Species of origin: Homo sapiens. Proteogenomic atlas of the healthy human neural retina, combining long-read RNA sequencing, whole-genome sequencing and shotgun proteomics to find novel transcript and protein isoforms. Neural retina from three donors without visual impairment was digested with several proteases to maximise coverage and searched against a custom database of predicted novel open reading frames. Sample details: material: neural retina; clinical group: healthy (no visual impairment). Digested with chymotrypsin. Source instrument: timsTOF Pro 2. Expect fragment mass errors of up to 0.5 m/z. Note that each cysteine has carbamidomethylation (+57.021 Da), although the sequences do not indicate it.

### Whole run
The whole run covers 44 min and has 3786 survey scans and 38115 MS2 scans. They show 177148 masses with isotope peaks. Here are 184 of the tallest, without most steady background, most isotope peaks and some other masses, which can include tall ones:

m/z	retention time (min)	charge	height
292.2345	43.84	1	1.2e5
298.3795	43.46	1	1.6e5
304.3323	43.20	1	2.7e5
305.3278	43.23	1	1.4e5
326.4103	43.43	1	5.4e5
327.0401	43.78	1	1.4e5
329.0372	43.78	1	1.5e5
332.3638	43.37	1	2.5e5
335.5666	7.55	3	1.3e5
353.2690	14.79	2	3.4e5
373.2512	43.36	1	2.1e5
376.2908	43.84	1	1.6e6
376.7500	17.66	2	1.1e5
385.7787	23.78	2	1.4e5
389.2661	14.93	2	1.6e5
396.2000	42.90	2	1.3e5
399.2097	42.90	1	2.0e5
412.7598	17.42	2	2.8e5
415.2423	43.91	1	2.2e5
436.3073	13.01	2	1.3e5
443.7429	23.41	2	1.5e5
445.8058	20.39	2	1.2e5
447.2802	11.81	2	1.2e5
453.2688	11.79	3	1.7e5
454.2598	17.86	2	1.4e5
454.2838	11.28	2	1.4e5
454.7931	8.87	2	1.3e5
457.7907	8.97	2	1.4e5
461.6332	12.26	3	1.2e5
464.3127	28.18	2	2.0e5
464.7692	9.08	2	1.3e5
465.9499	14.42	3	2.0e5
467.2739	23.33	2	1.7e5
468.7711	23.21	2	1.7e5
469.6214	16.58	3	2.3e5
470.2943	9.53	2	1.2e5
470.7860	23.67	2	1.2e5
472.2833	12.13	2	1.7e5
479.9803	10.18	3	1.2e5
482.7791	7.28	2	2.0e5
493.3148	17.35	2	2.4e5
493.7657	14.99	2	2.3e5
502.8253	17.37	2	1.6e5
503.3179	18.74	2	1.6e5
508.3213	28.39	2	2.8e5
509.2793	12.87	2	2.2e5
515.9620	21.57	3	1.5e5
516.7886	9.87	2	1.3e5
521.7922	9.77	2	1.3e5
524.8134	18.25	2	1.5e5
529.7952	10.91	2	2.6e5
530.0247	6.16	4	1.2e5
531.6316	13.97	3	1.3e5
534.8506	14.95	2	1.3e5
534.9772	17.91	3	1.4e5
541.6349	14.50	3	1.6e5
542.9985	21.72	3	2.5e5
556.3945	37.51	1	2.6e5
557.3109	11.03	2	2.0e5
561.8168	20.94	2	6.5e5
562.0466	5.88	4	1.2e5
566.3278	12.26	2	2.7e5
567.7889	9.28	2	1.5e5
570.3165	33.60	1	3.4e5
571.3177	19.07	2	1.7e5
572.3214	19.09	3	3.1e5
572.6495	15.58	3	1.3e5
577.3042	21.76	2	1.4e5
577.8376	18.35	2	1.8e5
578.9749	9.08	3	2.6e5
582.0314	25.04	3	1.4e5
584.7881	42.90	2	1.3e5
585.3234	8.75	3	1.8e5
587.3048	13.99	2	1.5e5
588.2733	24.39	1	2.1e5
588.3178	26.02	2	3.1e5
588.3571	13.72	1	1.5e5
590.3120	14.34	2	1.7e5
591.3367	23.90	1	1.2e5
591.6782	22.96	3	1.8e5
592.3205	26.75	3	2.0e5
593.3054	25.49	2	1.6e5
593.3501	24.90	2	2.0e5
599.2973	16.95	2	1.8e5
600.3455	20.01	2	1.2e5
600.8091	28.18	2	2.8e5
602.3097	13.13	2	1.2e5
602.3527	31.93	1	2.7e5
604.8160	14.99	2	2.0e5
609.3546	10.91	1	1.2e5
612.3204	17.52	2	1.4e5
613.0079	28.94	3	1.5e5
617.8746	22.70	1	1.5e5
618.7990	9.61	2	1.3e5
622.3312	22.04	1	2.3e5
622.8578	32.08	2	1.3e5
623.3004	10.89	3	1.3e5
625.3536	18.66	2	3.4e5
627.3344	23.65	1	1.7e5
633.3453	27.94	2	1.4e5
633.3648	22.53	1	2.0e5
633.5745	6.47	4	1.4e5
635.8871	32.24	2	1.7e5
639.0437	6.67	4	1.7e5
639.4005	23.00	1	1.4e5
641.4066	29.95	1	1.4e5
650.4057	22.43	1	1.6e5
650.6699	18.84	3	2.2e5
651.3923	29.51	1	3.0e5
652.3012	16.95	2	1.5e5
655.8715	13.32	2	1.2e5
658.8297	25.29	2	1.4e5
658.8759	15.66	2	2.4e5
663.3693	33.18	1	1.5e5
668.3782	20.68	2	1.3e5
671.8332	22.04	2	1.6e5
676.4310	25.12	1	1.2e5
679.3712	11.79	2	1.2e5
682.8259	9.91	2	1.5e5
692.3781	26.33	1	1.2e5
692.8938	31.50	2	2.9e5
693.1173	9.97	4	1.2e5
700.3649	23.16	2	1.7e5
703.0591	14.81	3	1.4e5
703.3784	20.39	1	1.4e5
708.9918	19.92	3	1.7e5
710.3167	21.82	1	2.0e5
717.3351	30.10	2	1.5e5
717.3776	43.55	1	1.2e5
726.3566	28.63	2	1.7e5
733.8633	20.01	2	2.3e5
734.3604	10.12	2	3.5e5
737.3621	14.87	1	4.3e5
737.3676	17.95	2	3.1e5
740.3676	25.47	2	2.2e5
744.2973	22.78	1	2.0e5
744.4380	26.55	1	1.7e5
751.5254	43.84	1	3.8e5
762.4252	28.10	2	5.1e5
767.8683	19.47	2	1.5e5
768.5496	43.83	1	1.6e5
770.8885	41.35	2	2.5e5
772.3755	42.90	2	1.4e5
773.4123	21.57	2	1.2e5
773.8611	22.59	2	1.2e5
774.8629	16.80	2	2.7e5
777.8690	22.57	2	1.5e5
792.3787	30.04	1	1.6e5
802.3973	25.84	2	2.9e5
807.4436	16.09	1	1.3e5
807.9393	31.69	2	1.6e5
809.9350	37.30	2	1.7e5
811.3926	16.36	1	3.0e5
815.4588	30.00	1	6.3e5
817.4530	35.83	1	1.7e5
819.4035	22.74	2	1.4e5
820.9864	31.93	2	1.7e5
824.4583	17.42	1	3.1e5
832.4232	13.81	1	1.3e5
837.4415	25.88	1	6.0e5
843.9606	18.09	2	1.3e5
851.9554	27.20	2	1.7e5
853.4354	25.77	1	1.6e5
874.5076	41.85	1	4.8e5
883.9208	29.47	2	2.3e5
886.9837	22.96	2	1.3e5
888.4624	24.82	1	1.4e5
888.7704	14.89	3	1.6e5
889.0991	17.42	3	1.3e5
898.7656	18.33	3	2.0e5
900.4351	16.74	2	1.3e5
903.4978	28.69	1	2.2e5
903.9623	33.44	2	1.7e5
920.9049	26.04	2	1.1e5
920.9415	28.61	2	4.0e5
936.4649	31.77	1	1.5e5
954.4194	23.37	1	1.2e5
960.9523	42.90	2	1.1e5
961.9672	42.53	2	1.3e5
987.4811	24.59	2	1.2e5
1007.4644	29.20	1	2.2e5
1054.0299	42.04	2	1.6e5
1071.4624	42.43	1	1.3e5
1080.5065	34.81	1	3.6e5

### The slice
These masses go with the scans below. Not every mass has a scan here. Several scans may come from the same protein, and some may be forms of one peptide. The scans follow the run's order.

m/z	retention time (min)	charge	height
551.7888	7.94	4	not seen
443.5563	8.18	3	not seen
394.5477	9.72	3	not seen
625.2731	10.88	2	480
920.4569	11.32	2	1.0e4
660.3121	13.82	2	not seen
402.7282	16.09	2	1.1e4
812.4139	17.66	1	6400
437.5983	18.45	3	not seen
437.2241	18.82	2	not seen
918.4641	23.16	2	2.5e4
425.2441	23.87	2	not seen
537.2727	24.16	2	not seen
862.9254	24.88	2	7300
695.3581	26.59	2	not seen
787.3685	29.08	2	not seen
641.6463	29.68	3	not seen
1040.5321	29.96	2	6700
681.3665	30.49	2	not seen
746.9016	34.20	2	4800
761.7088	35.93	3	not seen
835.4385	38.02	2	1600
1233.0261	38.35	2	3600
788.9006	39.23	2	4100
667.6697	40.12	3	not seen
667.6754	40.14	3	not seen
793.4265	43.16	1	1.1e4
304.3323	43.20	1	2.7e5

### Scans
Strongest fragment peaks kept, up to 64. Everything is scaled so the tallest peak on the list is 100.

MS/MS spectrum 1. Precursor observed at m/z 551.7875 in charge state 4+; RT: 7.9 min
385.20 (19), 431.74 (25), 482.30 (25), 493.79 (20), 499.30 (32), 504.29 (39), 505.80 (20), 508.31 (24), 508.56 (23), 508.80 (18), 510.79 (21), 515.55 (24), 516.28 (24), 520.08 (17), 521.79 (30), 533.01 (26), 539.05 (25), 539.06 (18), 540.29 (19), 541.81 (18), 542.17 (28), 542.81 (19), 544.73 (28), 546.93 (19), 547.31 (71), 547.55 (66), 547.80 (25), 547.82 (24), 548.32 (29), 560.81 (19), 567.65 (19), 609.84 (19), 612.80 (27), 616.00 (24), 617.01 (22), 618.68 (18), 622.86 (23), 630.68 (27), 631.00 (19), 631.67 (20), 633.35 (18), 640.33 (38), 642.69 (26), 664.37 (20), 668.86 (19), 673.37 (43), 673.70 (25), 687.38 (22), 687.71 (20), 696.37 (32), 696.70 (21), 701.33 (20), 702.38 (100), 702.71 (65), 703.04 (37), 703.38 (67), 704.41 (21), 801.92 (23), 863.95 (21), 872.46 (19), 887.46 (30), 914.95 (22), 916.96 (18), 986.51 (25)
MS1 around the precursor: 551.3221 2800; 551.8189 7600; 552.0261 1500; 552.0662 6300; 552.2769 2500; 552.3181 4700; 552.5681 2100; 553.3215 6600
Rank 1: VSKEREEKVKETQEDKLE
Confidence: firm, 99%
Protein: Band 4.1-like protein 2 (EPB41L2, O43491)
Identified fragments: 702.38 is y(17)³⁺ | 547.31 is precursor-H2O⁴⁺ | 673.37 is y(16)³⁺ or y(11)²⁺ | 504.29 is y(4) | 986.51 is b(8) | 493.79 is b(8)²⁺ | 609.84 is y(10)²⁺ | 633.35 is y(5)

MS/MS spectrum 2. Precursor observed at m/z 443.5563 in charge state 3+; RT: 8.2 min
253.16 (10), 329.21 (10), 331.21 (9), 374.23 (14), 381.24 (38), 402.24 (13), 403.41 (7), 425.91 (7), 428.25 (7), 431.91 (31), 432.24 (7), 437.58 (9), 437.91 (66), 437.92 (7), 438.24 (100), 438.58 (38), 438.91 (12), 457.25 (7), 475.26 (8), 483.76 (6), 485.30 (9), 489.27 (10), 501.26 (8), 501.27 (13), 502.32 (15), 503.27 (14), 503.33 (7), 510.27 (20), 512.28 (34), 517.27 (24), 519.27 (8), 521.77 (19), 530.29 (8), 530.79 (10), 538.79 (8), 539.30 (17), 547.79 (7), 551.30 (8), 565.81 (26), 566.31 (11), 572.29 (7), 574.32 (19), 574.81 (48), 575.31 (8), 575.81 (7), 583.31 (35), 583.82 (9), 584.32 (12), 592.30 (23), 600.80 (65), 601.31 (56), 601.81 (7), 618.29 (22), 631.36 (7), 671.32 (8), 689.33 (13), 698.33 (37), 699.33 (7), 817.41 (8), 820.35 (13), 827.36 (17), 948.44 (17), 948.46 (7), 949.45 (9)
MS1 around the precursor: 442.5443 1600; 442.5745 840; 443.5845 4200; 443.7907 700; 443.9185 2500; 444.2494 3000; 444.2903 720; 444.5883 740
Rank 1: KGTSKEDAMKAY
Confidence: firm, 99%
Protein: Acyl-CoA-binding protein (DBI, P07108)
Identified fragments: 437.91 is precursor-H2O³⁺ | 600.80 is y(11)²⁺ | 381.24 is y(3) | 698.33 is y(6) | 583.31 is y(5) | 512.28 is y(4) | 574.32 is b(11)²⁺ | 521.77 is y(9)²⁺ | 948.44 is b(9) | 827.36 is y(7) | 502.32 is b(5) | 374.23 is b(4) | 566.31 is y(5)-NH3 | 253.16 is y(2) | 485.30 is b(5)-NH3 | 538.79 is b(10)²⁺ | 817.41 is b(8) | 572.29 is y(10)²⁺ | 631.36 is b(6) | 699.33 is y(6) iso1

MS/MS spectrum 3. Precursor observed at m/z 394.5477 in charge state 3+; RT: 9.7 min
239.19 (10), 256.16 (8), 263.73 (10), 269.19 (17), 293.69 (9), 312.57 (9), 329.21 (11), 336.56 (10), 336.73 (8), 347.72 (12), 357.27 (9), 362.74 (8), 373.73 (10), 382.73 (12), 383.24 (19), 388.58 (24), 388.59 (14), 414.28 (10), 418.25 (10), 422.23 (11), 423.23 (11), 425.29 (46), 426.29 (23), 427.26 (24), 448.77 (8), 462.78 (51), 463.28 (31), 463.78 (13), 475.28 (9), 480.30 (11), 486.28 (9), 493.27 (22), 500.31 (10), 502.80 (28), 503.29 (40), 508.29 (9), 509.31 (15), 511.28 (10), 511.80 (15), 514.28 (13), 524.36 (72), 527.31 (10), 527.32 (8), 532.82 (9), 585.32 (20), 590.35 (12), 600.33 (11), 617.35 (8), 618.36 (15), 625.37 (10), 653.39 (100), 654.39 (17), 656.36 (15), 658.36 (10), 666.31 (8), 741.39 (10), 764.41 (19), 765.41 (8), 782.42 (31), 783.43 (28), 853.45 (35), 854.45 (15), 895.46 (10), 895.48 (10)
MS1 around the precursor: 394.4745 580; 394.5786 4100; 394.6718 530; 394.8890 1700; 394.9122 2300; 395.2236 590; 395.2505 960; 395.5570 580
Rank 1: EKAAEEVRHL
Confidence: firm, 99%
Protein: Acyl-CoA-binding protein (DBI, P07108)
Identified fragments: 653.39 is y(5) | 524.36 is y(4) | 462.78 is y(8)²⁺ | 425.29 is y(3) | 853.45 is y(7) | 782.42 is y(6) | 427.26 is y(7)²⁺ | 269.19 is y(2) | 654.39 is y(5) iso1 | 854.45 is y(7) iso1 | 329.21 is b(3) | 895.48 is b(8)-H2O | 658.36 is b(6) | 511.28 is b(5)-H2O

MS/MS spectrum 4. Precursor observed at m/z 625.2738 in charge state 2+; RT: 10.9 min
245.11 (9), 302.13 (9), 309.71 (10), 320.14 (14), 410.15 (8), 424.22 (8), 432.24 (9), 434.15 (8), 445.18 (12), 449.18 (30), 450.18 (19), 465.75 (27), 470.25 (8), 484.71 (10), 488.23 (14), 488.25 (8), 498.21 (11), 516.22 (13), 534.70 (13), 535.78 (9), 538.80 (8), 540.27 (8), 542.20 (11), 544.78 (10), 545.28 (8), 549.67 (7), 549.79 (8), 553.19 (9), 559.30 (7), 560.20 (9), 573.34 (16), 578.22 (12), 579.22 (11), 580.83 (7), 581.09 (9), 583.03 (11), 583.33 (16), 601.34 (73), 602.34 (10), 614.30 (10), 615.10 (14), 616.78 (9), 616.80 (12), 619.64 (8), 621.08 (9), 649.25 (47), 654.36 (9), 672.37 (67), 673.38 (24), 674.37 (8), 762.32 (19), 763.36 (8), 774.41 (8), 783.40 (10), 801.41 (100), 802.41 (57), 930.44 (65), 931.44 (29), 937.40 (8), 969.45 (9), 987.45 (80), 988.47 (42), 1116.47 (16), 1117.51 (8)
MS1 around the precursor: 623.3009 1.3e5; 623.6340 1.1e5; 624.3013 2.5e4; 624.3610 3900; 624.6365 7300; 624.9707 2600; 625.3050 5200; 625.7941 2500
Rank 1: KETELAEEGED
Confidence: firm, 99%
Protein: Band 4.1-like protein 2 (EPB41L2, O43491)
Identified fragments: 801.41 is b(7) | 987.45 is b(9) | 601.34 is b(5) | 672.37 is b(6) | 930.44 is b(8) | 802.41 is b(7) iso1 | 649.25 is y(6) | 988.47 is b(9) iso1 | 449.18 is y(4) | 931.44 is b(8) iso1 | 673.38 is b(6) iso1 | 762.32 is y(7) | 583.33 is b(5)-H2O | 1116.47 is b(10) | 573.34 is a(5) | 320.14 is y(3) | 488.23 is b(4) | 578.22 is y(5) | 602.34 is b(5) iso1 | 783.40 is b(7)-H2O | 560.20 is y(5)-H2O | 245.11 is y(2)-H2O | 969.45 is b(9)-H2O | 302.13 is y(3)-H2O | 654.36 is b(6)-H2O | 470.25 is b(4)-H2O | 763.36 is y(7) iso1 | 1117.51 is b(10) iso1 | 549.79 is b(10)-H2O²⁺

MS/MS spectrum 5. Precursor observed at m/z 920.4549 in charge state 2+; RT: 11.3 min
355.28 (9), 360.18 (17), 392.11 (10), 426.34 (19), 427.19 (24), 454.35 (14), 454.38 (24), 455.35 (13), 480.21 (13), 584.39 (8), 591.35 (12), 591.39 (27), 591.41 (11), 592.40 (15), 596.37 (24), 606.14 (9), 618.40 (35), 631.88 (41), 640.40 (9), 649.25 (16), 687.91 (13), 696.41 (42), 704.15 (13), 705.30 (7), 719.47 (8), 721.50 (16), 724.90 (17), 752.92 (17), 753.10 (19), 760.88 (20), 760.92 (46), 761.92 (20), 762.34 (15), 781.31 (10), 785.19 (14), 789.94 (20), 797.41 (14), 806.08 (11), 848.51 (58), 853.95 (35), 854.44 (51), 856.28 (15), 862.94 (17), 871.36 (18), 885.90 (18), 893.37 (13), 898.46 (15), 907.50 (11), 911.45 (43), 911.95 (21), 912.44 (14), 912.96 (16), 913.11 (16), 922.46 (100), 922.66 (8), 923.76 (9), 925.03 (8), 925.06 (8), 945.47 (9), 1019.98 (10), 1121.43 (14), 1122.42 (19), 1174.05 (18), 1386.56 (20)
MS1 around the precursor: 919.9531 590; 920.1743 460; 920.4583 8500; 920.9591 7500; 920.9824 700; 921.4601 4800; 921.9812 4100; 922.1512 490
Rank 1: RVVVHKETELAEEGED
Confidence: firm, 99%
Protein: Band 4.1-like protein 2 (EPB41L2, O43491)
Identified fragments: 848.51 is b(7) | 760.92 is b(13)²⁺ | 911.45 is precursor-H2O²⁺ | 696.41 is b(12)²⁺ | 631.88 is b(11)²⁺ | 853.95 is b(15)²⁺ | 591.39 is b(5) | 454.38 is b(4) | 596.37 is b(10)²⁺ | 1386.56 is y(12) | 426.34 is a(4) | 649.25 is y(6) | 762.34 is y(7) | 1121.43 is y(10) | 355.28 is b(3) | 719.47 is b(6)

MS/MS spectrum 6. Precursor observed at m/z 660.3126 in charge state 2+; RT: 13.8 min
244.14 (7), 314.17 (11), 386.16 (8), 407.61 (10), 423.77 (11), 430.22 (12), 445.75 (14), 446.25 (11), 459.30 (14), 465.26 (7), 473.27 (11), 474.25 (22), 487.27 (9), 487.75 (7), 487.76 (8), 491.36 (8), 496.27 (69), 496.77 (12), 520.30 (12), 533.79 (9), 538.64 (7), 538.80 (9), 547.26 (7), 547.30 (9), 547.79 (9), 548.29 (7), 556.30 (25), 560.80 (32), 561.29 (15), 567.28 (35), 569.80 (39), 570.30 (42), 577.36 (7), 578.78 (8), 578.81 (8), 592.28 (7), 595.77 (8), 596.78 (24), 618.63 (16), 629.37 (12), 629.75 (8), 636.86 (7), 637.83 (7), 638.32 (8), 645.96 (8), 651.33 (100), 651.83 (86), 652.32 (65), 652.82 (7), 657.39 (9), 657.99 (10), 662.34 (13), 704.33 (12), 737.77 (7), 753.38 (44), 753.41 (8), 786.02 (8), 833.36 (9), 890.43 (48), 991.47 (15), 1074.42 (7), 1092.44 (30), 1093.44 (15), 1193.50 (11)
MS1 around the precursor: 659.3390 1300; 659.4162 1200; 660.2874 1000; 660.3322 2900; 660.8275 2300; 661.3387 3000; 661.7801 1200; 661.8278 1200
Rank 1: KVCVEHHTFY
Confidence: firm, 99%
Protein: Band 4.1-like protein 2 (EPB41L2, O43491)
Identified fragments: 651.33 is precursor-H2O²⁺ | 496.27 is b(8)²⁺ | 890.43 is b(7) | 753.38 is b(6) | 569.80 is b(9)²⁺ | 567.28 is y(4) | 1092.44 is y(8) | 991.47 is b(8) | 1093.44 is y(8) iso1 | 445.75 is b(7)²⁺ | 459.30 is a(4) | 430.22 is y(3) | 704.33 is y(5) | 487.27 is b(4) | 833.36 is y(6) | 1074.42 is y(8)-H2O

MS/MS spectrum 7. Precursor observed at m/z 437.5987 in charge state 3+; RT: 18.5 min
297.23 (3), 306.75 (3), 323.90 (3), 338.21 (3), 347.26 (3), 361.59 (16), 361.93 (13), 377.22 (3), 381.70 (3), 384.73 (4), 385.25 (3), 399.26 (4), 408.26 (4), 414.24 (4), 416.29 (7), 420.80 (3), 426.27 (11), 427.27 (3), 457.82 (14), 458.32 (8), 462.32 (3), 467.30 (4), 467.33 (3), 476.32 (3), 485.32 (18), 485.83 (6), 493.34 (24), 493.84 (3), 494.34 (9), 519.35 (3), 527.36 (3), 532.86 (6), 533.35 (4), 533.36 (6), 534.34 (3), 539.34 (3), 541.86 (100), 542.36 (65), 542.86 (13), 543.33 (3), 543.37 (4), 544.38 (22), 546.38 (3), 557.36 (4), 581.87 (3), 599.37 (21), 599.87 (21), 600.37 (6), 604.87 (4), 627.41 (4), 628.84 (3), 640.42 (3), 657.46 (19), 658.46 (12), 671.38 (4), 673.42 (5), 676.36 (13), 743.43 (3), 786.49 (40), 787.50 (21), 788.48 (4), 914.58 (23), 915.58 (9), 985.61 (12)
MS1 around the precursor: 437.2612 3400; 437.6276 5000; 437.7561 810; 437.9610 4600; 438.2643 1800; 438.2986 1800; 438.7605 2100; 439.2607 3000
Rank 1: LDPAKEIKRQL
Confidence: firm, 99%
Protein: Band 4.1-like protein 2 (EPB41L2, O43491)
Identified fragments: 541.86 is y(9)²⁺ | 786.49 is y(6) | 493.34 is y(8)²⁺ | 914.58 is y(7) | 544.38 is y(4) | 599.37 is y(10)²⁺ | 787.50 is y(6) iso1 | 657.46 is y(5) | 361.59 is y(9)³⁺ | 457.82 is y(7)²⁺ | 985.61 is y(8) | 915.58 is y(7) iso1 | 416.29 is y(3) | 399.26 is y(3)-NH3 | 527.36 is y(4)-NH3

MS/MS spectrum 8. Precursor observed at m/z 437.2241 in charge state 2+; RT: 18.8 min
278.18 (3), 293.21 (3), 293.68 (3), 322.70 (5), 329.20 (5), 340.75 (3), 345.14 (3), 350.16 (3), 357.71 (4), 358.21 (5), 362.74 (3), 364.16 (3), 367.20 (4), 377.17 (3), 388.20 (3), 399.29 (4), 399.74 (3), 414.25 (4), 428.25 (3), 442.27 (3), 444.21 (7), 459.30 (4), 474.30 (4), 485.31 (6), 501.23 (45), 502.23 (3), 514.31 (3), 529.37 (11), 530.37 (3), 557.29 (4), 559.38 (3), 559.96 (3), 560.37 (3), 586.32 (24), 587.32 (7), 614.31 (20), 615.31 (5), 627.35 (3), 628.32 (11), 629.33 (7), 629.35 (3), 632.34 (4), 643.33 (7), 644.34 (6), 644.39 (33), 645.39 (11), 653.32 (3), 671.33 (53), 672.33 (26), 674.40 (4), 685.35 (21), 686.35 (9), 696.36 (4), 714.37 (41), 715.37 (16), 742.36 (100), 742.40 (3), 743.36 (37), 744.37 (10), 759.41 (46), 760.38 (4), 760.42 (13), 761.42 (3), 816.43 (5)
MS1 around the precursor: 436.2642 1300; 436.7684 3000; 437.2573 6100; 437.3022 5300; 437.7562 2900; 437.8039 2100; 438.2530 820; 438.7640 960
Rank 1: GGDDRIGAL
Confidence: firm, 99%
Protein: Hydroxyacylglutathione hydrolase, mitochondrial (HAGH, Q16775)
Identified fragments: 742.36 is b(8) | 671.33 is b(7) | 759.41 is y(7) | 501.23 is b(5) | 644.39 is y(6) | 672.33 is b(7) iso1 | 586.32 is a(6) | 614.31 is b(6) | 645.39 is y(6) iso1 | 529.37 is y(5) | 615.31 is b(6) iso1 | 816.43 is y(8) | 760.38 is y(7) iso1 | 653.32 is b(7)-H2O | 627.35 is y(6)-NH3 | 530.37 is y(5) iso1 | 502.23 is b(5) iso1 | 345.14 is b(4)

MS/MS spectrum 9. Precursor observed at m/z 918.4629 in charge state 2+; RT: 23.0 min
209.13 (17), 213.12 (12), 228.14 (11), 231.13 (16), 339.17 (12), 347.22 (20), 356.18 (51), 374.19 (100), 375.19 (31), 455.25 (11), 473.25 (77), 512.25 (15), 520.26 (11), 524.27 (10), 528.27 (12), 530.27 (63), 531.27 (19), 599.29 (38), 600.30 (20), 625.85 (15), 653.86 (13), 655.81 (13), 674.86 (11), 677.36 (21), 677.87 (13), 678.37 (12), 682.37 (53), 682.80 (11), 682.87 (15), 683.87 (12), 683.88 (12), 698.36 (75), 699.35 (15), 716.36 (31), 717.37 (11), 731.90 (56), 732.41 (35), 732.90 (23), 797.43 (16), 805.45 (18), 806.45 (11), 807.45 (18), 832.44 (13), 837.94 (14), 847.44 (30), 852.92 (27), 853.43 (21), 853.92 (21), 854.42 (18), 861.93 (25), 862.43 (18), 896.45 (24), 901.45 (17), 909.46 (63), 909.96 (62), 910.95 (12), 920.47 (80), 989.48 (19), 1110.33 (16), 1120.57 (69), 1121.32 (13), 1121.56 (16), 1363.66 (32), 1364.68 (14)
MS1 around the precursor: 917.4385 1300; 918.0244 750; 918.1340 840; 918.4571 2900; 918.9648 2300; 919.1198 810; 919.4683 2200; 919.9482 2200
Rank 1: [Acetyl]-TTEVGSVSEVKKDSSQL
Confidence: firm, 99%
Protein: Band 4.1-like protein 2 (EPB41L2, O43491)
Identified fragments: 374.19 is b(3) | 473.25 is b(4) | 698.36 is b(7)-H2O | 1120.57 is y(10) | 530.27 is b(5) | 909.46 is precursor-H2O²⁺ | 731.90 is y(14)²⁺ | 682.37 is y(13)²⁺ | 356.18 is b(3)-H2O | 599.29 is b(6)-H2O | 1363.66 is y(13) | 375.19 is b(3) iso1 | 716.36 is b(7) | 852.92 is b(16)²⁺ | 677.36 is y(6) | 347.22 is y(3) | 805.45 is y(7) | 699.35 is b(7)-H2O iso1 | 512.25 is b(5)-H2O | 1364.68 is y(13) iso1 | 653.86 is y(12)²⁺ | 717.37 is b(7) iso1 | 806.45 is y(7) iso1 | 455.25 is b(4)-H2O

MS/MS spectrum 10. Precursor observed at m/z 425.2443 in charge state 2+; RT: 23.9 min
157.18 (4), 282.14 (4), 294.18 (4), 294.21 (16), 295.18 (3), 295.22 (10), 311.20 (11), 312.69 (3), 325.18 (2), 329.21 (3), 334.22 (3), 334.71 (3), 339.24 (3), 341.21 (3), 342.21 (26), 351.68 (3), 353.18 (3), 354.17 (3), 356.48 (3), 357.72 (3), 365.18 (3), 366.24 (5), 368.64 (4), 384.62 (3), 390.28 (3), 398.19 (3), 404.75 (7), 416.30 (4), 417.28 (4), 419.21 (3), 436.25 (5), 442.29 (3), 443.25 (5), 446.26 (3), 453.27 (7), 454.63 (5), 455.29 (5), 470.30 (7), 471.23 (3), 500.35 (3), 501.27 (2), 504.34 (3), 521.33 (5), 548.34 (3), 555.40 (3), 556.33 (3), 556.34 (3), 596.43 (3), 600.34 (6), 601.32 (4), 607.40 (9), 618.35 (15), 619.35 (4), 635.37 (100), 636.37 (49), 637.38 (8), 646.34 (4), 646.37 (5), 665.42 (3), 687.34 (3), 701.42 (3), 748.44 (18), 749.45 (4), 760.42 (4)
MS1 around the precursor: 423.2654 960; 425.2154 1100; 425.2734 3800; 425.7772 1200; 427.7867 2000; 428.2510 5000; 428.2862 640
Rank 1: TINNLKF
Confidence: good, 85%
Not ruled out: LTNNLKF, speculative, 10%
Protein: Hydroxyacylglutathione hydrolase, mitochondrial (HAGH, Q16775)
Identified fragments (top candidate): 635.37 is y(5) | 636.37 is y(5) iso1 | 748.44 is y(6) | 294.21 is y(2) | 618.35 is y(5)-NH3 | 311.20 is b(3)-H2O | 443.25 is b(4) | 521.33 is y(4) | 619.35 is y(5)-NH3 iso1 | 749.45 is y(6) iso1 | 329.21 is b(3) | 390.28 is y(3)-NH3 | 504.34 is y(4)-NH3

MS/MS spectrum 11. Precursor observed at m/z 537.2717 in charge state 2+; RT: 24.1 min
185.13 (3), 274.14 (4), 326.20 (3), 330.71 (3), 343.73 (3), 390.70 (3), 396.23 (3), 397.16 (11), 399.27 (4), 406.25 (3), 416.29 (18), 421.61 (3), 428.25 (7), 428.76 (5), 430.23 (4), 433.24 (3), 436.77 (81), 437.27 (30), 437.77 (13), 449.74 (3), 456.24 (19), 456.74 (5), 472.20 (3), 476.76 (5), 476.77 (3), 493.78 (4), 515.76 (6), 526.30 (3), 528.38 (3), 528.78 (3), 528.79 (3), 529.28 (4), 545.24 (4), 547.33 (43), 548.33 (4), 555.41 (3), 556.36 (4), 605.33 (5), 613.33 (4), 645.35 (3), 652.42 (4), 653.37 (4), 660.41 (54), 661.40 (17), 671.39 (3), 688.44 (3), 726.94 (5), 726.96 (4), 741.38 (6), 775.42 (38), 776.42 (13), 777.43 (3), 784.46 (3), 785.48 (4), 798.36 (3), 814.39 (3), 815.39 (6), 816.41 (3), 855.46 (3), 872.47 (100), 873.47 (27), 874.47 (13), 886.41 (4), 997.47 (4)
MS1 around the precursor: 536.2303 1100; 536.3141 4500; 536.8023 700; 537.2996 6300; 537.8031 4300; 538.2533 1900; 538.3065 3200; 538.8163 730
Rank 1: SNPDLMRQL
Confidence: firm, 99%
Protein: Ubiquilin-2 (UBQLN2, Q9UHD9) (or a close relative)
Identified fragments: 872.47 is y(7) | 436.77 is y(7)²⁺ | 660.41 is y(5) | 547.33 is y(4) | 775.42 is y(6) | 873.47 is y(7) iso1 | 416.29 is y(3) | 661.40 is y(5) iso1 | 776.42 is y(6) iso1 | 397.16 is b(4)-NH3 | 493.78 is y(8)²⁺ | 548.33 is y(4) iso1 | 399.27 is y(3)-NH3 | 274.14 is y(4)²⁺ | 814.39 is b(7) | 396.23 is b(4)-H2O | 185.13 is b(2)-NH3 | 855.46 is y(7)-NH3 | 330.71 is y(5)²⁺

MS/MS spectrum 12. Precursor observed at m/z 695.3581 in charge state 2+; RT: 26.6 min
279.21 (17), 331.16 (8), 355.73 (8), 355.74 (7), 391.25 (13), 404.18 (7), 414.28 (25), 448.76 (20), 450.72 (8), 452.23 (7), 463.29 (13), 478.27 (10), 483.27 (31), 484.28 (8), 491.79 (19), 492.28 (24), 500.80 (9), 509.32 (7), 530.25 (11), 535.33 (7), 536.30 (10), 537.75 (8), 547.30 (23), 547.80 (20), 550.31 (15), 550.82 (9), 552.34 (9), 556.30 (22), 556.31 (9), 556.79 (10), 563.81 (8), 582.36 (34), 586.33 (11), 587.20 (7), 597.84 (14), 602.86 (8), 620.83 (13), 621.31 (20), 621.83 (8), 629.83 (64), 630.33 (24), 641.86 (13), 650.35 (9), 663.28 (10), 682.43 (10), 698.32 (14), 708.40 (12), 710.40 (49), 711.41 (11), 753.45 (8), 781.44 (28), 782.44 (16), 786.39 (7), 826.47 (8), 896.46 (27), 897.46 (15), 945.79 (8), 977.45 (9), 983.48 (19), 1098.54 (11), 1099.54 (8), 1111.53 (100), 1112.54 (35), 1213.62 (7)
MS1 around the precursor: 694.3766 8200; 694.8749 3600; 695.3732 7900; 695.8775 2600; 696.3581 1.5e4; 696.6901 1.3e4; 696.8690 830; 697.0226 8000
Rank 1: RGLSPAQADSQFL
Confidence: firm, 99%
Protein: Band 4.1-like protein 2 (EPB41L2, O43491)
Identified fragments: 1111.53 is b(11) | 629.83 is b(12)²⁺ | 710.40 is b(7) | 1112.54 is b(11) iso1 | 582.36 is b(6) | 483.27 is a(5) | 781.44 is b(8) | 896.46 is b(9) | 414.28 is b(4) | 492.28 is b(10)²⁺ | 556.30 is b(11)²⁺ | 448.76 is b(9)²⁺ | 983.48 is b(10) | 279.21 is y(2) | 782.44 is b(8) iso1 | 897.46 is b(9) iso1 | 391.25 is b(8)²⁺ | 711.41 is b(7) iso1 | 663.28 is y(6)-NH3 | 682.43 is a(7) | 753.45 is a(8) | 355.73 is b(7)²⁺

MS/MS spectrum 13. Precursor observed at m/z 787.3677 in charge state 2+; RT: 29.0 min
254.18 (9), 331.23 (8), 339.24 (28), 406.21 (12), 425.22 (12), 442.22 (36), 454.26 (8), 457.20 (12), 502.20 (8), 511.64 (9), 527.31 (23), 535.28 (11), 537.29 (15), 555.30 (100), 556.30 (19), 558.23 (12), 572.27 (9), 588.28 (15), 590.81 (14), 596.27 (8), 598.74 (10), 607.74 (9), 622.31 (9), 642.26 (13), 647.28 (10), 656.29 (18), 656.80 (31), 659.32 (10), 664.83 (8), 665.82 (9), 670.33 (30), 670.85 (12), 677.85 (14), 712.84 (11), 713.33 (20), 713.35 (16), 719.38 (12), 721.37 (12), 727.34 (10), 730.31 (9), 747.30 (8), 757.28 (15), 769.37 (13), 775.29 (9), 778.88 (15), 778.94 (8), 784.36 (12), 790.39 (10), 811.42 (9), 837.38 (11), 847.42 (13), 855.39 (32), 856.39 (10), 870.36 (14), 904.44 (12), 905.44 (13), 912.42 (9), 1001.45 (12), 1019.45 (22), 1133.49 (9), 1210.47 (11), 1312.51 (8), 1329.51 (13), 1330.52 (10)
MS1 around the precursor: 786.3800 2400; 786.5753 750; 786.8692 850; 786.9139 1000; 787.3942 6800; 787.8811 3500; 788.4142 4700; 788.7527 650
Rank 1: ESPQIDGGAGGDSGTLL
Confidence: firm, 99%
Protein: Band 4.1-like protein 2 (EPB41L2, O43491)
Identified fragments: 555.30 is b(5) | 442.22 is b(4) | 855.39 is b(9) | 670.33 is b(6) | 527.31 is a(5) | 1019.45 is y(12) | 556.30 is b(5) iso1 | 537.29 is b(5)-H2O | 847.42 is y(10) | 642.26 is a(6) | 1329.51 is b(15) | 1001.45 is y(12)-H2O | 719.38 is y(8) | 904.44 is y(11) | 425.22 is b(4)-NH3 | 784.36 is b(8) | 837.38 is b(9)-H2O | 1210.47 is b(14)-H2O | 790.39 is y(9) | 856.39 is b(9) iso1 | 1330.52 is b(15) iso1 | 727.34 is b(7) | 912.42 is b(10) | 1312.51 is b(15)-NH3

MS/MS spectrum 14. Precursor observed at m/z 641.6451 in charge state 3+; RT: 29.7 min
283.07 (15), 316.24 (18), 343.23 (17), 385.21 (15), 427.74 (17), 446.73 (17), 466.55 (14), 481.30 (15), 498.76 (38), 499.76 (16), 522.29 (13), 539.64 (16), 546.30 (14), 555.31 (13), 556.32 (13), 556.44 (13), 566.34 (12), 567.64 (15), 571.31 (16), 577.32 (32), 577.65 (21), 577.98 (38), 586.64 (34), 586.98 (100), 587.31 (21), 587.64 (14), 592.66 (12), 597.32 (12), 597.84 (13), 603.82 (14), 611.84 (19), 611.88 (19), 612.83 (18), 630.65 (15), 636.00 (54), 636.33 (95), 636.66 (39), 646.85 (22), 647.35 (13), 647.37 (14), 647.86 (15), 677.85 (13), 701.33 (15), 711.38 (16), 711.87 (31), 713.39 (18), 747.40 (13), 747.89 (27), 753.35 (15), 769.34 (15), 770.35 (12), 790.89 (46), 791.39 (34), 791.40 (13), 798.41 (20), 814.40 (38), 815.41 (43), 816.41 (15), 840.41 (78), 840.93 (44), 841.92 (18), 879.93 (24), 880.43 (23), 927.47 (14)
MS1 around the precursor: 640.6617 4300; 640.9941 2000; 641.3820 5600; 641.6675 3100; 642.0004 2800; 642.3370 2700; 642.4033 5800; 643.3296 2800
Rank 1: DKVCEHLNLLEKDYF
Confidence: firm, 99%
Protein: Band 4.1-like protein 2 (EPB41L2, O43491) (or a close relative)
Identified fragments: 586.98 is b(14)³⁺ | 840.41 is y(13)²⁺ | 636.00 is precursor-H2O³⁺ | 790.89 is y(12)²⁺ | 814.40 is y(6) | 498.76 is b(8)²⁺ | 577.98 is y(9)²⁺ | 611.84 is b(10)²⁺ | 343.23 is b(3) | 769.34 is b(6) | 385.21 is b(6)²⁺ | 701.33 is y(5) | 927.47 is y(7) | 555.31 is b(9)²⁺ or y(4)-NH3

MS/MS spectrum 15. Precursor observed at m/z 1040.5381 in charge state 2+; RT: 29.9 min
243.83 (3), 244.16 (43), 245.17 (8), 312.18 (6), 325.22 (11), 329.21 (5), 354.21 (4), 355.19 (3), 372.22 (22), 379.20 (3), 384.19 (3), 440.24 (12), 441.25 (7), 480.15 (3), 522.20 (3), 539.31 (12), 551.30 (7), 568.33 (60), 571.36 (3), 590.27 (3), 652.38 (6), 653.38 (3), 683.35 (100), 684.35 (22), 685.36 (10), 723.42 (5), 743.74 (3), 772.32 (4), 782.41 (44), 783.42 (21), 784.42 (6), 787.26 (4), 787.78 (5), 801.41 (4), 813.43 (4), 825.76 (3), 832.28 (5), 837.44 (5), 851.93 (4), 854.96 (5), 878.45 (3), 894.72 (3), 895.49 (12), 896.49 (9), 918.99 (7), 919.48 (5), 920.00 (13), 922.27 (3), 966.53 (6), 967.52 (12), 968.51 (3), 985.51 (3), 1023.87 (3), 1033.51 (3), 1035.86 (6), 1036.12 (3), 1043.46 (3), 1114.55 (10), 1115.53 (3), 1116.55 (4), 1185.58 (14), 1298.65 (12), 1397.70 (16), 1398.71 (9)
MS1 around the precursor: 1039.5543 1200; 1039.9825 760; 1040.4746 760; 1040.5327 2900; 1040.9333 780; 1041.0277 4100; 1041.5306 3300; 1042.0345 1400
Rank 1: LVIDDETKEAAIVDPVQPQ
Confidence: firm, 99%
Protein: Hydroxyacylglutathione hydrolase, mitochondrial (HAGH, Q16775)
Identified fragments: 683.35 is y(6) | 568.33 is y(5) | 782.41 is y(7) | 244.16 is y(2) | 372.22 is y(3) | 684.35 is y(6) iso1 | 783.42 is y(7) iso1 | 1397.70 is b(13) | 1185.58 is b(11) | 895.49 is y(8) | 1298.65 is b(12) | 967.52 is b(18)²⁺ | 539.31 is b(5)-NH3 | 685.36 is b(6) | 1114.55 is b(10) | 1398.71 is b(13) iso1 | 441.25 is b(4) | 551.30 is y(5)-NH3 | 966.53 is y(9) | 354.21 is y(3)-H2O | 1115.53 is b(10) iso1 | 1043.46 is b(9)

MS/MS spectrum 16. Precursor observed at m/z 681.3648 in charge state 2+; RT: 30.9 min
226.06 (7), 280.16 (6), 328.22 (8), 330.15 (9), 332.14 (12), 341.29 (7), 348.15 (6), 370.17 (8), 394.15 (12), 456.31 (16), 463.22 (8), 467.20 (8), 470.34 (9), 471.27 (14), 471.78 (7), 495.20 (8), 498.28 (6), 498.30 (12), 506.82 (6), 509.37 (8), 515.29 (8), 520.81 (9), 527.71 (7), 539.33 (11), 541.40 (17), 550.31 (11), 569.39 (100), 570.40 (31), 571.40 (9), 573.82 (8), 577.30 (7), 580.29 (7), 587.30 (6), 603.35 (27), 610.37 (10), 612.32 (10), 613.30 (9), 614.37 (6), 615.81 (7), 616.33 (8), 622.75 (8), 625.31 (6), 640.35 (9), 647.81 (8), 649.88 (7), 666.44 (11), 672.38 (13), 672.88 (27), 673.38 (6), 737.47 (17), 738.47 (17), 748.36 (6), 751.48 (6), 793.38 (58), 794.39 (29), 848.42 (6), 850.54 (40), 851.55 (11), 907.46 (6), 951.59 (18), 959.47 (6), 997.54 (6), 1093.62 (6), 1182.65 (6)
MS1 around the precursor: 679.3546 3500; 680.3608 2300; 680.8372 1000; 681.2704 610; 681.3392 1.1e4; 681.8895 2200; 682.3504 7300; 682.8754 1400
Rank 1: KVEVLPALTDNY
Confidence: firm, 99%
Protein: Hydroxyacylglutathione hydrolase, mitochondrial (HAGH, Q16775)
Identified fragments: 569.39 is b(5) | 793.38 is y(7) | 850.54 is b(8) | 570.40 is b(5) iso1 | 794.39 is y(7) iso1 | 951.59 is b(9) | 737.47 is b(7) | 541.40 is a(5) | 456.31 is b(4) | 672.38 is precursor-H2O²⁺ | 394.15 is y(3)-NH3 | 666.44 is b(6) | 851.55 is b(8) iso1 | 495.20 is y(4)-NH3 | 625.31 is y(5)

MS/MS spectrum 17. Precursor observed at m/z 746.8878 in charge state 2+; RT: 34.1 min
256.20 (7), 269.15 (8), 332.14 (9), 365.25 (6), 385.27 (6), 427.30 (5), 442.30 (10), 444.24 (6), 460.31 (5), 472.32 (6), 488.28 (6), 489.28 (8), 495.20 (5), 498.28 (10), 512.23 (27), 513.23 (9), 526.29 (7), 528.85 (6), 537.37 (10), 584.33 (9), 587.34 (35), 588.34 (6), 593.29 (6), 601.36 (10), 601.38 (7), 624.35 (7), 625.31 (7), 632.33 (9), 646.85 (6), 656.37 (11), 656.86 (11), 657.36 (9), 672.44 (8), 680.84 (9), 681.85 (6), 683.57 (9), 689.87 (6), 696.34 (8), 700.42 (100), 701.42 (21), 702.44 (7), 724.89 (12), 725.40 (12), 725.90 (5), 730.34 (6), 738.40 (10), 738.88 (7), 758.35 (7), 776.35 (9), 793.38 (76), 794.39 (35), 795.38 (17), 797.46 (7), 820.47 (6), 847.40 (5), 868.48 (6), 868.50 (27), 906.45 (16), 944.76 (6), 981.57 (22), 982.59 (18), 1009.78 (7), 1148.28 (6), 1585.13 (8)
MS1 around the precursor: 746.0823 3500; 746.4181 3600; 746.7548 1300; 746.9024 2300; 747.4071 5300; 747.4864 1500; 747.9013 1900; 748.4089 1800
Against scan 16, the neutral mass is about 131.05 Da heavier. Shared peaks include scan 16's y(5) and y(7). Moved by the same mass: that scan's b(4) to 587.34 (b(5) here), b(5) to 700.42 (b(6) here), b(6) to 797.46 (b(7) here), b(7) to 868.50 (b(8) here), b(8) to 981.57 (b(9) here).
Rank 1: MKVEVLPALTDNY
Confidence: firm, 99%
Protein: Hydroxyacylglutathione hydrolase, mitochondrial (HAGH, Q16775)
Identified fragments: 700.42 is b(6) | 793.38 is y(7) | 794.39 is y(7) iso1 | 587.34 is b(5) | 868.50 is b(8) | 512.23 is y(4) | 981.57 is b(9) | 701.42 is b(6) iso1 | 906.45 is y(8) | 656.37 is b(12)²⁺ | 776.35 is y(7)-NH3 | 513.23 is y(4) iso1 | 672.44 is a(6) or y(12)-H2O²⁺ | 696.34 is y(6) | 625.31 is y(5) | 797.46 is b(7) | 488.28 is b(4) | 588.34 is b(5) iso1 | 460.31 is a(4) | 495.20 is y(4)-NH3

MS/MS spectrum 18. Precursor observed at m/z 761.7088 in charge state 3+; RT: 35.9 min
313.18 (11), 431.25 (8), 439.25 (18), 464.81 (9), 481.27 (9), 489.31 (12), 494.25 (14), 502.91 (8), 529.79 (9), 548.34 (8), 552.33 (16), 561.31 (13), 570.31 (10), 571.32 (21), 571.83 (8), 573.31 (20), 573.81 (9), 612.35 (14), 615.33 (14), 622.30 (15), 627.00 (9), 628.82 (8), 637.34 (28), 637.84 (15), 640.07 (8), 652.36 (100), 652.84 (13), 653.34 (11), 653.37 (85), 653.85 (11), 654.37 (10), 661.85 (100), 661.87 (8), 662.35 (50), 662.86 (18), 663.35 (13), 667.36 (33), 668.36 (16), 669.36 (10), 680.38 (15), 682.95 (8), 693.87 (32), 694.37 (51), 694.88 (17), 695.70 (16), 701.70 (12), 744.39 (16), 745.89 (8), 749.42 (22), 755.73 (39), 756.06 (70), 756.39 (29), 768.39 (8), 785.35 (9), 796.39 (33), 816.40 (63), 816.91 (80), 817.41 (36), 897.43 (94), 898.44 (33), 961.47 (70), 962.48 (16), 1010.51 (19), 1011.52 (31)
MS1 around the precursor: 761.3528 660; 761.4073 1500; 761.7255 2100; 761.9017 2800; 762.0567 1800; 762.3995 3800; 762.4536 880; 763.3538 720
Rank 1: NVKFYPPDPSQLTEDITRY
Confidence: firm, 99%
Protein: Band 4.1-like protein 2 (EPB41L2, O43491)
Identified fragments: 652.36 is b(5) | 661.85 is y(11)²⁺ | 897.43 is y(7) | 961.47 is b(8) | 756.06 is precursor-H2O³⁺ | 816.40 is y(14)²⁺ | 667.36 is y(5) | 898.44 is y(7) iso1 | 796.39 is y(6) | 693.87 is b(12)²⁺ | 637.34 is b(11)²⁺ | 749.42 is b(6) | 573.31 is b(10)²⁺ | 1010.51 is y(8) | 439.25 is y(3) | 962.48 is b(8) iso1 | 744.39 is b(13)²⁺ | 552.33 is y(4) | 668.36 is y(5) iso1 | 489.31 is b(4) | 481.27 is b(8)²⁺ | 529.79 is b(9)²⁺

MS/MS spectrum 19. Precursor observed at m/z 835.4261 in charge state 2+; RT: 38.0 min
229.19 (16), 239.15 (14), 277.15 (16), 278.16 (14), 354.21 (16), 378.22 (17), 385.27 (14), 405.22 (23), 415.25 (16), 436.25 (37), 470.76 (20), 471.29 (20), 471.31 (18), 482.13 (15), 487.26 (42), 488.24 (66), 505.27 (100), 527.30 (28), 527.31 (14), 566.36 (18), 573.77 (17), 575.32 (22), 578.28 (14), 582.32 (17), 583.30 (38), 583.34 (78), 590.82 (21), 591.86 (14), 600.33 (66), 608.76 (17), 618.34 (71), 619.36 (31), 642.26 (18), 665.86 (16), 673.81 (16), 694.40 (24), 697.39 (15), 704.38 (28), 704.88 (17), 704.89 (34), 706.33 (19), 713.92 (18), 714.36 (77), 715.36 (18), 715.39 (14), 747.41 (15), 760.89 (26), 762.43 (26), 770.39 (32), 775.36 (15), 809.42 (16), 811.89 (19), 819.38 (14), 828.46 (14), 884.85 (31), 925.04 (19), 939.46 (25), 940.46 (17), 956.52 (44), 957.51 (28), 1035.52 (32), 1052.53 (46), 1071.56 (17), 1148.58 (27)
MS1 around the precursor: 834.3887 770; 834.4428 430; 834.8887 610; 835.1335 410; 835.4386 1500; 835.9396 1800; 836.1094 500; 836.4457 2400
Rank 1: QQITENPQLIQNML
Confidence: firm, 99%
Protein: Ubiquilin-2 (UBQLN2, Q9UHD9)
Identified fragments: 505.27 is y(4) | 583.34 is b(5)-NH3 | 714.36 is b(6) | 618.34 is y(5) | 600.33 is b(5) | 488.24 is y(4)-NH3 | 1052.53 is b(9) | 956.52 is y(8) | 487.26 is y(4)-H2O | 1035.52 is b(9)-NH3 | 619.36 is y(5) iso1 | 957.51 is y(8) iso1 | 1148.58 is b(10)-NH3 | 939.46 is b(8) | 471.29 is b(4) | 715.36 is b(6) iso1 | 582.32 is b(5)-H2O | 940.46 is b(8) iso1 | 229.19 is a(2) | 697.39 is b(6)-NH3 | 239.15 is b(2)-H2O

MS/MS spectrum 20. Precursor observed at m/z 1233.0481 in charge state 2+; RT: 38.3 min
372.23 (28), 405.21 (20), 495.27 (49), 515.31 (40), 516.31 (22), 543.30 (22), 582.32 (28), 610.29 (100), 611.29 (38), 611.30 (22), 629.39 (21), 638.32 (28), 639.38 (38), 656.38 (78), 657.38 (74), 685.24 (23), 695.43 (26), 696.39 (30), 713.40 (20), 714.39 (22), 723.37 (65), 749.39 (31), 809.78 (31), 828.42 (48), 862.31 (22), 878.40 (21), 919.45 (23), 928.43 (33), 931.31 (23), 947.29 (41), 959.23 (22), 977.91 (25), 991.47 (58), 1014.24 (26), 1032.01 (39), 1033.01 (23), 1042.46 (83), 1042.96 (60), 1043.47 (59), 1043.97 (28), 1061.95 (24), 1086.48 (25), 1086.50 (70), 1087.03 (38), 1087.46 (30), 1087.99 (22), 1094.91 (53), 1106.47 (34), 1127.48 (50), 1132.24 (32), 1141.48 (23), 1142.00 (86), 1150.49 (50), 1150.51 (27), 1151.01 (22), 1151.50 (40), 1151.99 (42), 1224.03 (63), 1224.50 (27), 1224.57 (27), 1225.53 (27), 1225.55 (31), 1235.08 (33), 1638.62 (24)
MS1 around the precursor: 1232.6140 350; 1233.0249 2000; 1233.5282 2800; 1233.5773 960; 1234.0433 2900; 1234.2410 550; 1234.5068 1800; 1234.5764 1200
Rank 1: TLQAELGDYDPEEHGSIDLSEF
Confidence: firm, 99%
Protein: Band 4.1-like protein 2 (EPB41L2, O43491)
Identified fragments: 610.29 is y(5) | 1042.46 is b(19)²⁺ | 656.38 is b(6) | 723.37 is y(6) | 1224.03 is precursor-H2O²⁺ | 991.47 is b(9) | 1150.49 is b(21)²⁺ | 495.27 is y(4) | 828.42 is b(8) | 515.31 is a(5) | 639.38 is b(6)-NH3 | 611.29 is y(5) iso1 | 1106.47 is b(10) | 928.43 is b(17)²⁺ | 696.39 is b(7)-NH3 | 638.32 is b(6)-H2O | 695.43 is b(7)-H2O | 1638.62 is b(15)-NH3 | 1061.95 is y(19)²⁺ | 543.30 is b(5) | 713.40 is b(7)

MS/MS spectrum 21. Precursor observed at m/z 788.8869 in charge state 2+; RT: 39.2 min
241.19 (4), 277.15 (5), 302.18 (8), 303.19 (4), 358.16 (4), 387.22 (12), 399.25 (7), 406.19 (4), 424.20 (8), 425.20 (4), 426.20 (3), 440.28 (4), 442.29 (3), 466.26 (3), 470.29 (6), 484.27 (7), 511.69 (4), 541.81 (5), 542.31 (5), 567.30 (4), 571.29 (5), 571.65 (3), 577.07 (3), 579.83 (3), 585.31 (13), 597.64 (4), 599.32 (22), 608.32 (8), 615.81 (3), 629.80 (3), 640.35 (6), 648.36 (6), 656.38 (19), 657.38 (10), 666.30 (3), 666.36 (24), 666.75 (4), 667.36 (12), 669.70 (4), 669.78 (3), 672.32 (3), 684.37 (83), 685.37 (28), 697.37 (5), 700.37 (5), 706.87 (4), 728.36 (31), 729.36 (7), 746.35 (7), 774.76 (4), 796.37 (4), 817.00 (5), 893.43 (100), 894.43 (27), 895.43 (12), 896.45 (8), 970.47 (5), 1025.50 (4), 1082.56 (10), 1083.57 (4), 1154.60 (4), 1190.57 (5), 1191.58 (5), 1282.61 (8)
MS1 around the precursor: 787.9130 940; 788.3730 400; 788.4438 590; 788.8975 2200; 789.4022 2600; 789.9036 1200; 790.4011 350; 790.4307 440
Rank 1: SIGEPTVPSTLAEEF
Confidence: firm, 99%
Protein: Hydroxyacylglutathione hydrolase, mitochondrial (HAGH, Q16775)
Identified fragments: 893.43 is y(8) | 684.37 is b(7) | 685.37 is b(7) iso1 | 894.43 is y(8) iso1 | 666.36 is b(7)-H2O | 656.38 is a(7) | 585.31 is b(6) | 387.22 is b(4) | 1082.56 is b(11) | 1282.61 is b(13) | 608.32 is y(5) | 424.20 is y(3) | 484.27 is b(5) | 277.15 is y(2)-H2O | 1190.57 is y(11) | 796.37 is y(7) | 406.19 is y(3)-H2O | 1083.57 is b(11) iso1 | 567.30 is b(6)-H2O | 466.26 is b(5)-H2O

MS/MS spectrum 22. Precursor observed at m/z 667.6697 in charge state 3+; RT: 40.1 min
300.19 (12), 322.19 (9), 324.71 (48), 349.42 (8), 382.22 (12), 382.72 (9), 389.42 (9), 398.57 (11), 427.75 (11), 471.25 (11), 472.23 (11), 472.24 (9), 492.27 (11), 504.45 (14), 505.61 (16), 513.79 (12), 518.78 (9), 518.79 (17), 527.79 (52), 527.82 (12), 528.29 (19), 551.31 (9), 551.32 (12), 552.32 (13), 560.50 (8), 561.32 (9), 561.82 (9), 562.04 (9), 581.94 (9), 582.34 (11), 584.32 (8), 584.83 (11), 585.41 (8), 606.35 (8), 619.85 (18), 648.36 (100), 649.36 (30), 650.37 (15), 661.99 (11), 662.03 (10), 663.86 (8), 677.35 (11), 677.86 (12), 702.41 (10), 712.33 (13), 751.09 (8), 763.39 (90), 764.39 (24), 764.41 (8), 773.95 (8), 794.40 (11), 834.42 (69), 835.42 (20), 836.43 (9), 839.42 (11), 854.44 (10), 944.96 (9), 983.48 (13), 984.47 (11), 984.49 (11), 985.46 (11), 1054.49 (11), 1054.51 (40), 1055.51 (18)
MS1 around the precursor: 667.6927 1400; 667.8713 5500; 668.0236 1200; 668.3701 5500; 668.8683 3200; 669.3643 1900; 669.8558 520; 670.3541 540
Rank 1: FIDHLLDEALADPARASF
Confidence: good, 90%
Protein: Xaa-Pro dipeptidase (PEPD, P12955)
Identified fragments: 648.36 is y(6) | 763.39 is y(7) | 834.42 is y(8) | 527.79 is b(9)²⁺ | 324.71 is y(6)²⁺ | 1054.51 is b(9) | 649.36 is y(6) iso1 | 764.39 is y(7) iso1 | 835.42 is y(8) iso1 | 1055.51 is b(9) iso1 | 619.85 is b(11)²⁺ | 518.79 is b(9)-H2O²⁺ | 983.48 is b(8) | 382.22 is y(7)²⁺ | 551.32 is y(5) | 839.42 is b(15)²⁺ | 661.99 is precursor-H2O³⁺ | 492.27 is b(8)²⁺ | 427.75 is b(7)²⁺ | 677.35 is b(12)²⁺ | 854.44 is b(7) | 584.32 is b(10)²⁺

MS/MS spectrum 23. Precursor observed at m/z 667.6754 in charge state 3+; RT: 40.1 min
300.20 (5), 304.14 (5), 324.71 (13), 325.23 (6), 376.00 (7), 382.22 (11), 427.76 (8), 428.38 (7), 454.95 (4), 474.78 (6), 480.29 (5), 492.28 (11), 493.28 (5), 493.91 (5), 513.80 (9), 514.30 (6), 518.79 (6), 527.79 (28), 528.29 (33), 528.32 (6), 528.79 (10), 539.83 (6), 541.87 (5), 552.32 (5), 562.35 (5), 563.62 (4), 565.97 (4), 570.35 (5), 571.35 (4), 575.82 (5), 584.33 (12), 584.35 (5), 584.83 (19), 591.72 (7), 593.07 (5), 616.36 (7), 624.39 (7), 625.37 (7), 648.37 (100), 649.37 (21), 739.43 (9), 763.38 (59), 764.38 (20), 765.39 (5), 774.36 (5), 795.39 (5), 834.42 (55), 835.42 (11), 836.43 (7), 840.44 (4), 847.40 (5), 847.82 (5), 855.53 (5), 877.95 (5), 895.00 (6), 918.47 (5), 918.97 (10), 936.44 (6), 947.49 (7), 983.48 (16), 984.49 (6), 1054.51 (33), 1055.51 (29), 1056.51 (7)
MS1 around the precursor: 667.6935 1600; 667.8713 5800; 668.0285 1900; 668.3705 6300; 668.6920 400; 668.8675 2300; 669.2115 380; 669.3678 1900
Same precursor as scan 22 and at about the same time. The peaks in common include scan 22's b(9), b(9)²⁺, b(10)²⁺, y(6), y(6)²⁺, y(7), y(7)²⁺ and y(8).
Rank 1: FIDHLLDEALADPARASF
Confidence: firm, 99%
Protein: Xaa-Pro dipeptidase (PEPD, P12955)
Identified fragments: 648.37 is y(6) | 763.38 is y(7) | 834.42 is y(8) | 1054.51 is b(9) | 527.79 is b(9)²⁺ | 649.37 is y(6) iso1 | 764.38 is y(7) iso1 | 983.48 is b(8) | 324.71 is y(6)²⁺ | 584.33 is b(10)²⁺ | 382.22 is y(7)²⁺ | 492.28 is b(8)²⁺ | 835.42 is y(8) iso1 | 739.43 is b(6) | 427.76 is b(7)²⁺ | 947.49 is y(9) | 984.49 is b(8) iso1 | 480.29 is y(4)

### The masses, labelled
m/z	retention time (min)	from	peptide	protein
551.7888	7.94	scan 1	VSKEREEKVKETQEDKLE	EPB41L2
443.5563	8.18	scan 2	KGTSKEDAMKAY	DBI
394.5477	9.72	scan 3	EKAAEEVRHL	DBI
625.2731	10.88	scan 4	KETELAEEGED	EPB41L2
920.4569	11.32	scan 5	RVVVHKETELAEEGED	EPB41L2
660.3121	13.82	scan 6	KVCVEHHTFY	EPB41L2
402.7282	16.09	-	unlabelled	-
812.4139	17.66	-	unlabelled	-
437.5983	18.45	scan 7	LDPAKEIKRQL	EPB41L2
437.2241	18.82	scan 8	GGDDRIGAL	HAGH
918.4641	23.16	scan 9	[Acetyl]-TTEVGSVSEVKKDSSQL	EPB41L2
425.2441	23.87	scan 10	TINNLKF	HAGH
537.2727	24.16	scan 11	SNPDLMRQL	UBQLN2 (or a close relative)
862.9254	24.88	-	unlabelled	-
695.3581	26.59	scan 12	RGLSPAQADSQFL	EPB41L2
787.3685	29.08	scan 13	ESPQIDGGAGGDSGTLL	EPB41L2
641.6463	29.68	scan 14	DKVCEHLNLLEKDYF	EPB41L2 (or a close relative)
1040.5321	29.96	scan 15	LVIDDETKEAAIVDPVQPQ	HAGH
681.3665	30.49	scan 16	KVEVLPALTDNY	HAGH
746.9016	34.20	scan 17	MKVEVLPALTDNY	HAGH
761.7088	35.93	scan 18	NVKFYPPDPSQLTEDITRY	EPB41L2
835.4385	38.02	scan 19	QQITENPQLIQNML	UBQLN2
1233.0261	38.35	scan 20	TLQAELGDYDPEEHGSIDLSEF	EPB41L2
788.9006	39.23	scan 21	SIGEPTVPSTLAEEF	HAGH
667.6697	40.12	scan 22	FIDHLLDEALADPARASF	PEPD
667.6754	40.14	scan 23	FIDHLLDEALADPARASF	PEPD
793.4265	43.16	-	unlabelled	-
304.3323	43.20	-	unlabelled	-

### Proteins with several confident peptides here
- Scans 1, 4, 5, 6, 7, 9, 12, 13, 14, 18 and 20: 11 peptides of Band 4.1-like protein 2 (EPB41L2, O43491). These scans cover residues 2-18, 169-186, 245-259, 273-283, 293-311, 340-361, 383-395, 486-495, 907-923 and 990-1005 of its 1005 residues. 1 of the peptides could also come from a close relative.
- Scans 2 and 3: 2 peptides of Acyl-CoA-binding protein (DBI, P07108). These scans cover residues 7-16 and 63-74 of its 87 residues.
- Scans 8, 10, 15, 16, 17 and 21: 6 peptides of Hydroxyacylglutathione hydrolase, mitochondrial (HAGH, Q16775). These scans cover residues 49-61, 64-82, 125-133, 224-230 and 253-267 of its 308 residues.
- Scans 11 and 19: 2 peptides of Ubiquilin-2 (UBQLN2, Q9UHD9). These scans cover residues 196-204 and 374-387 of its 624 residues. 1 of the peptides could also come from a close relative.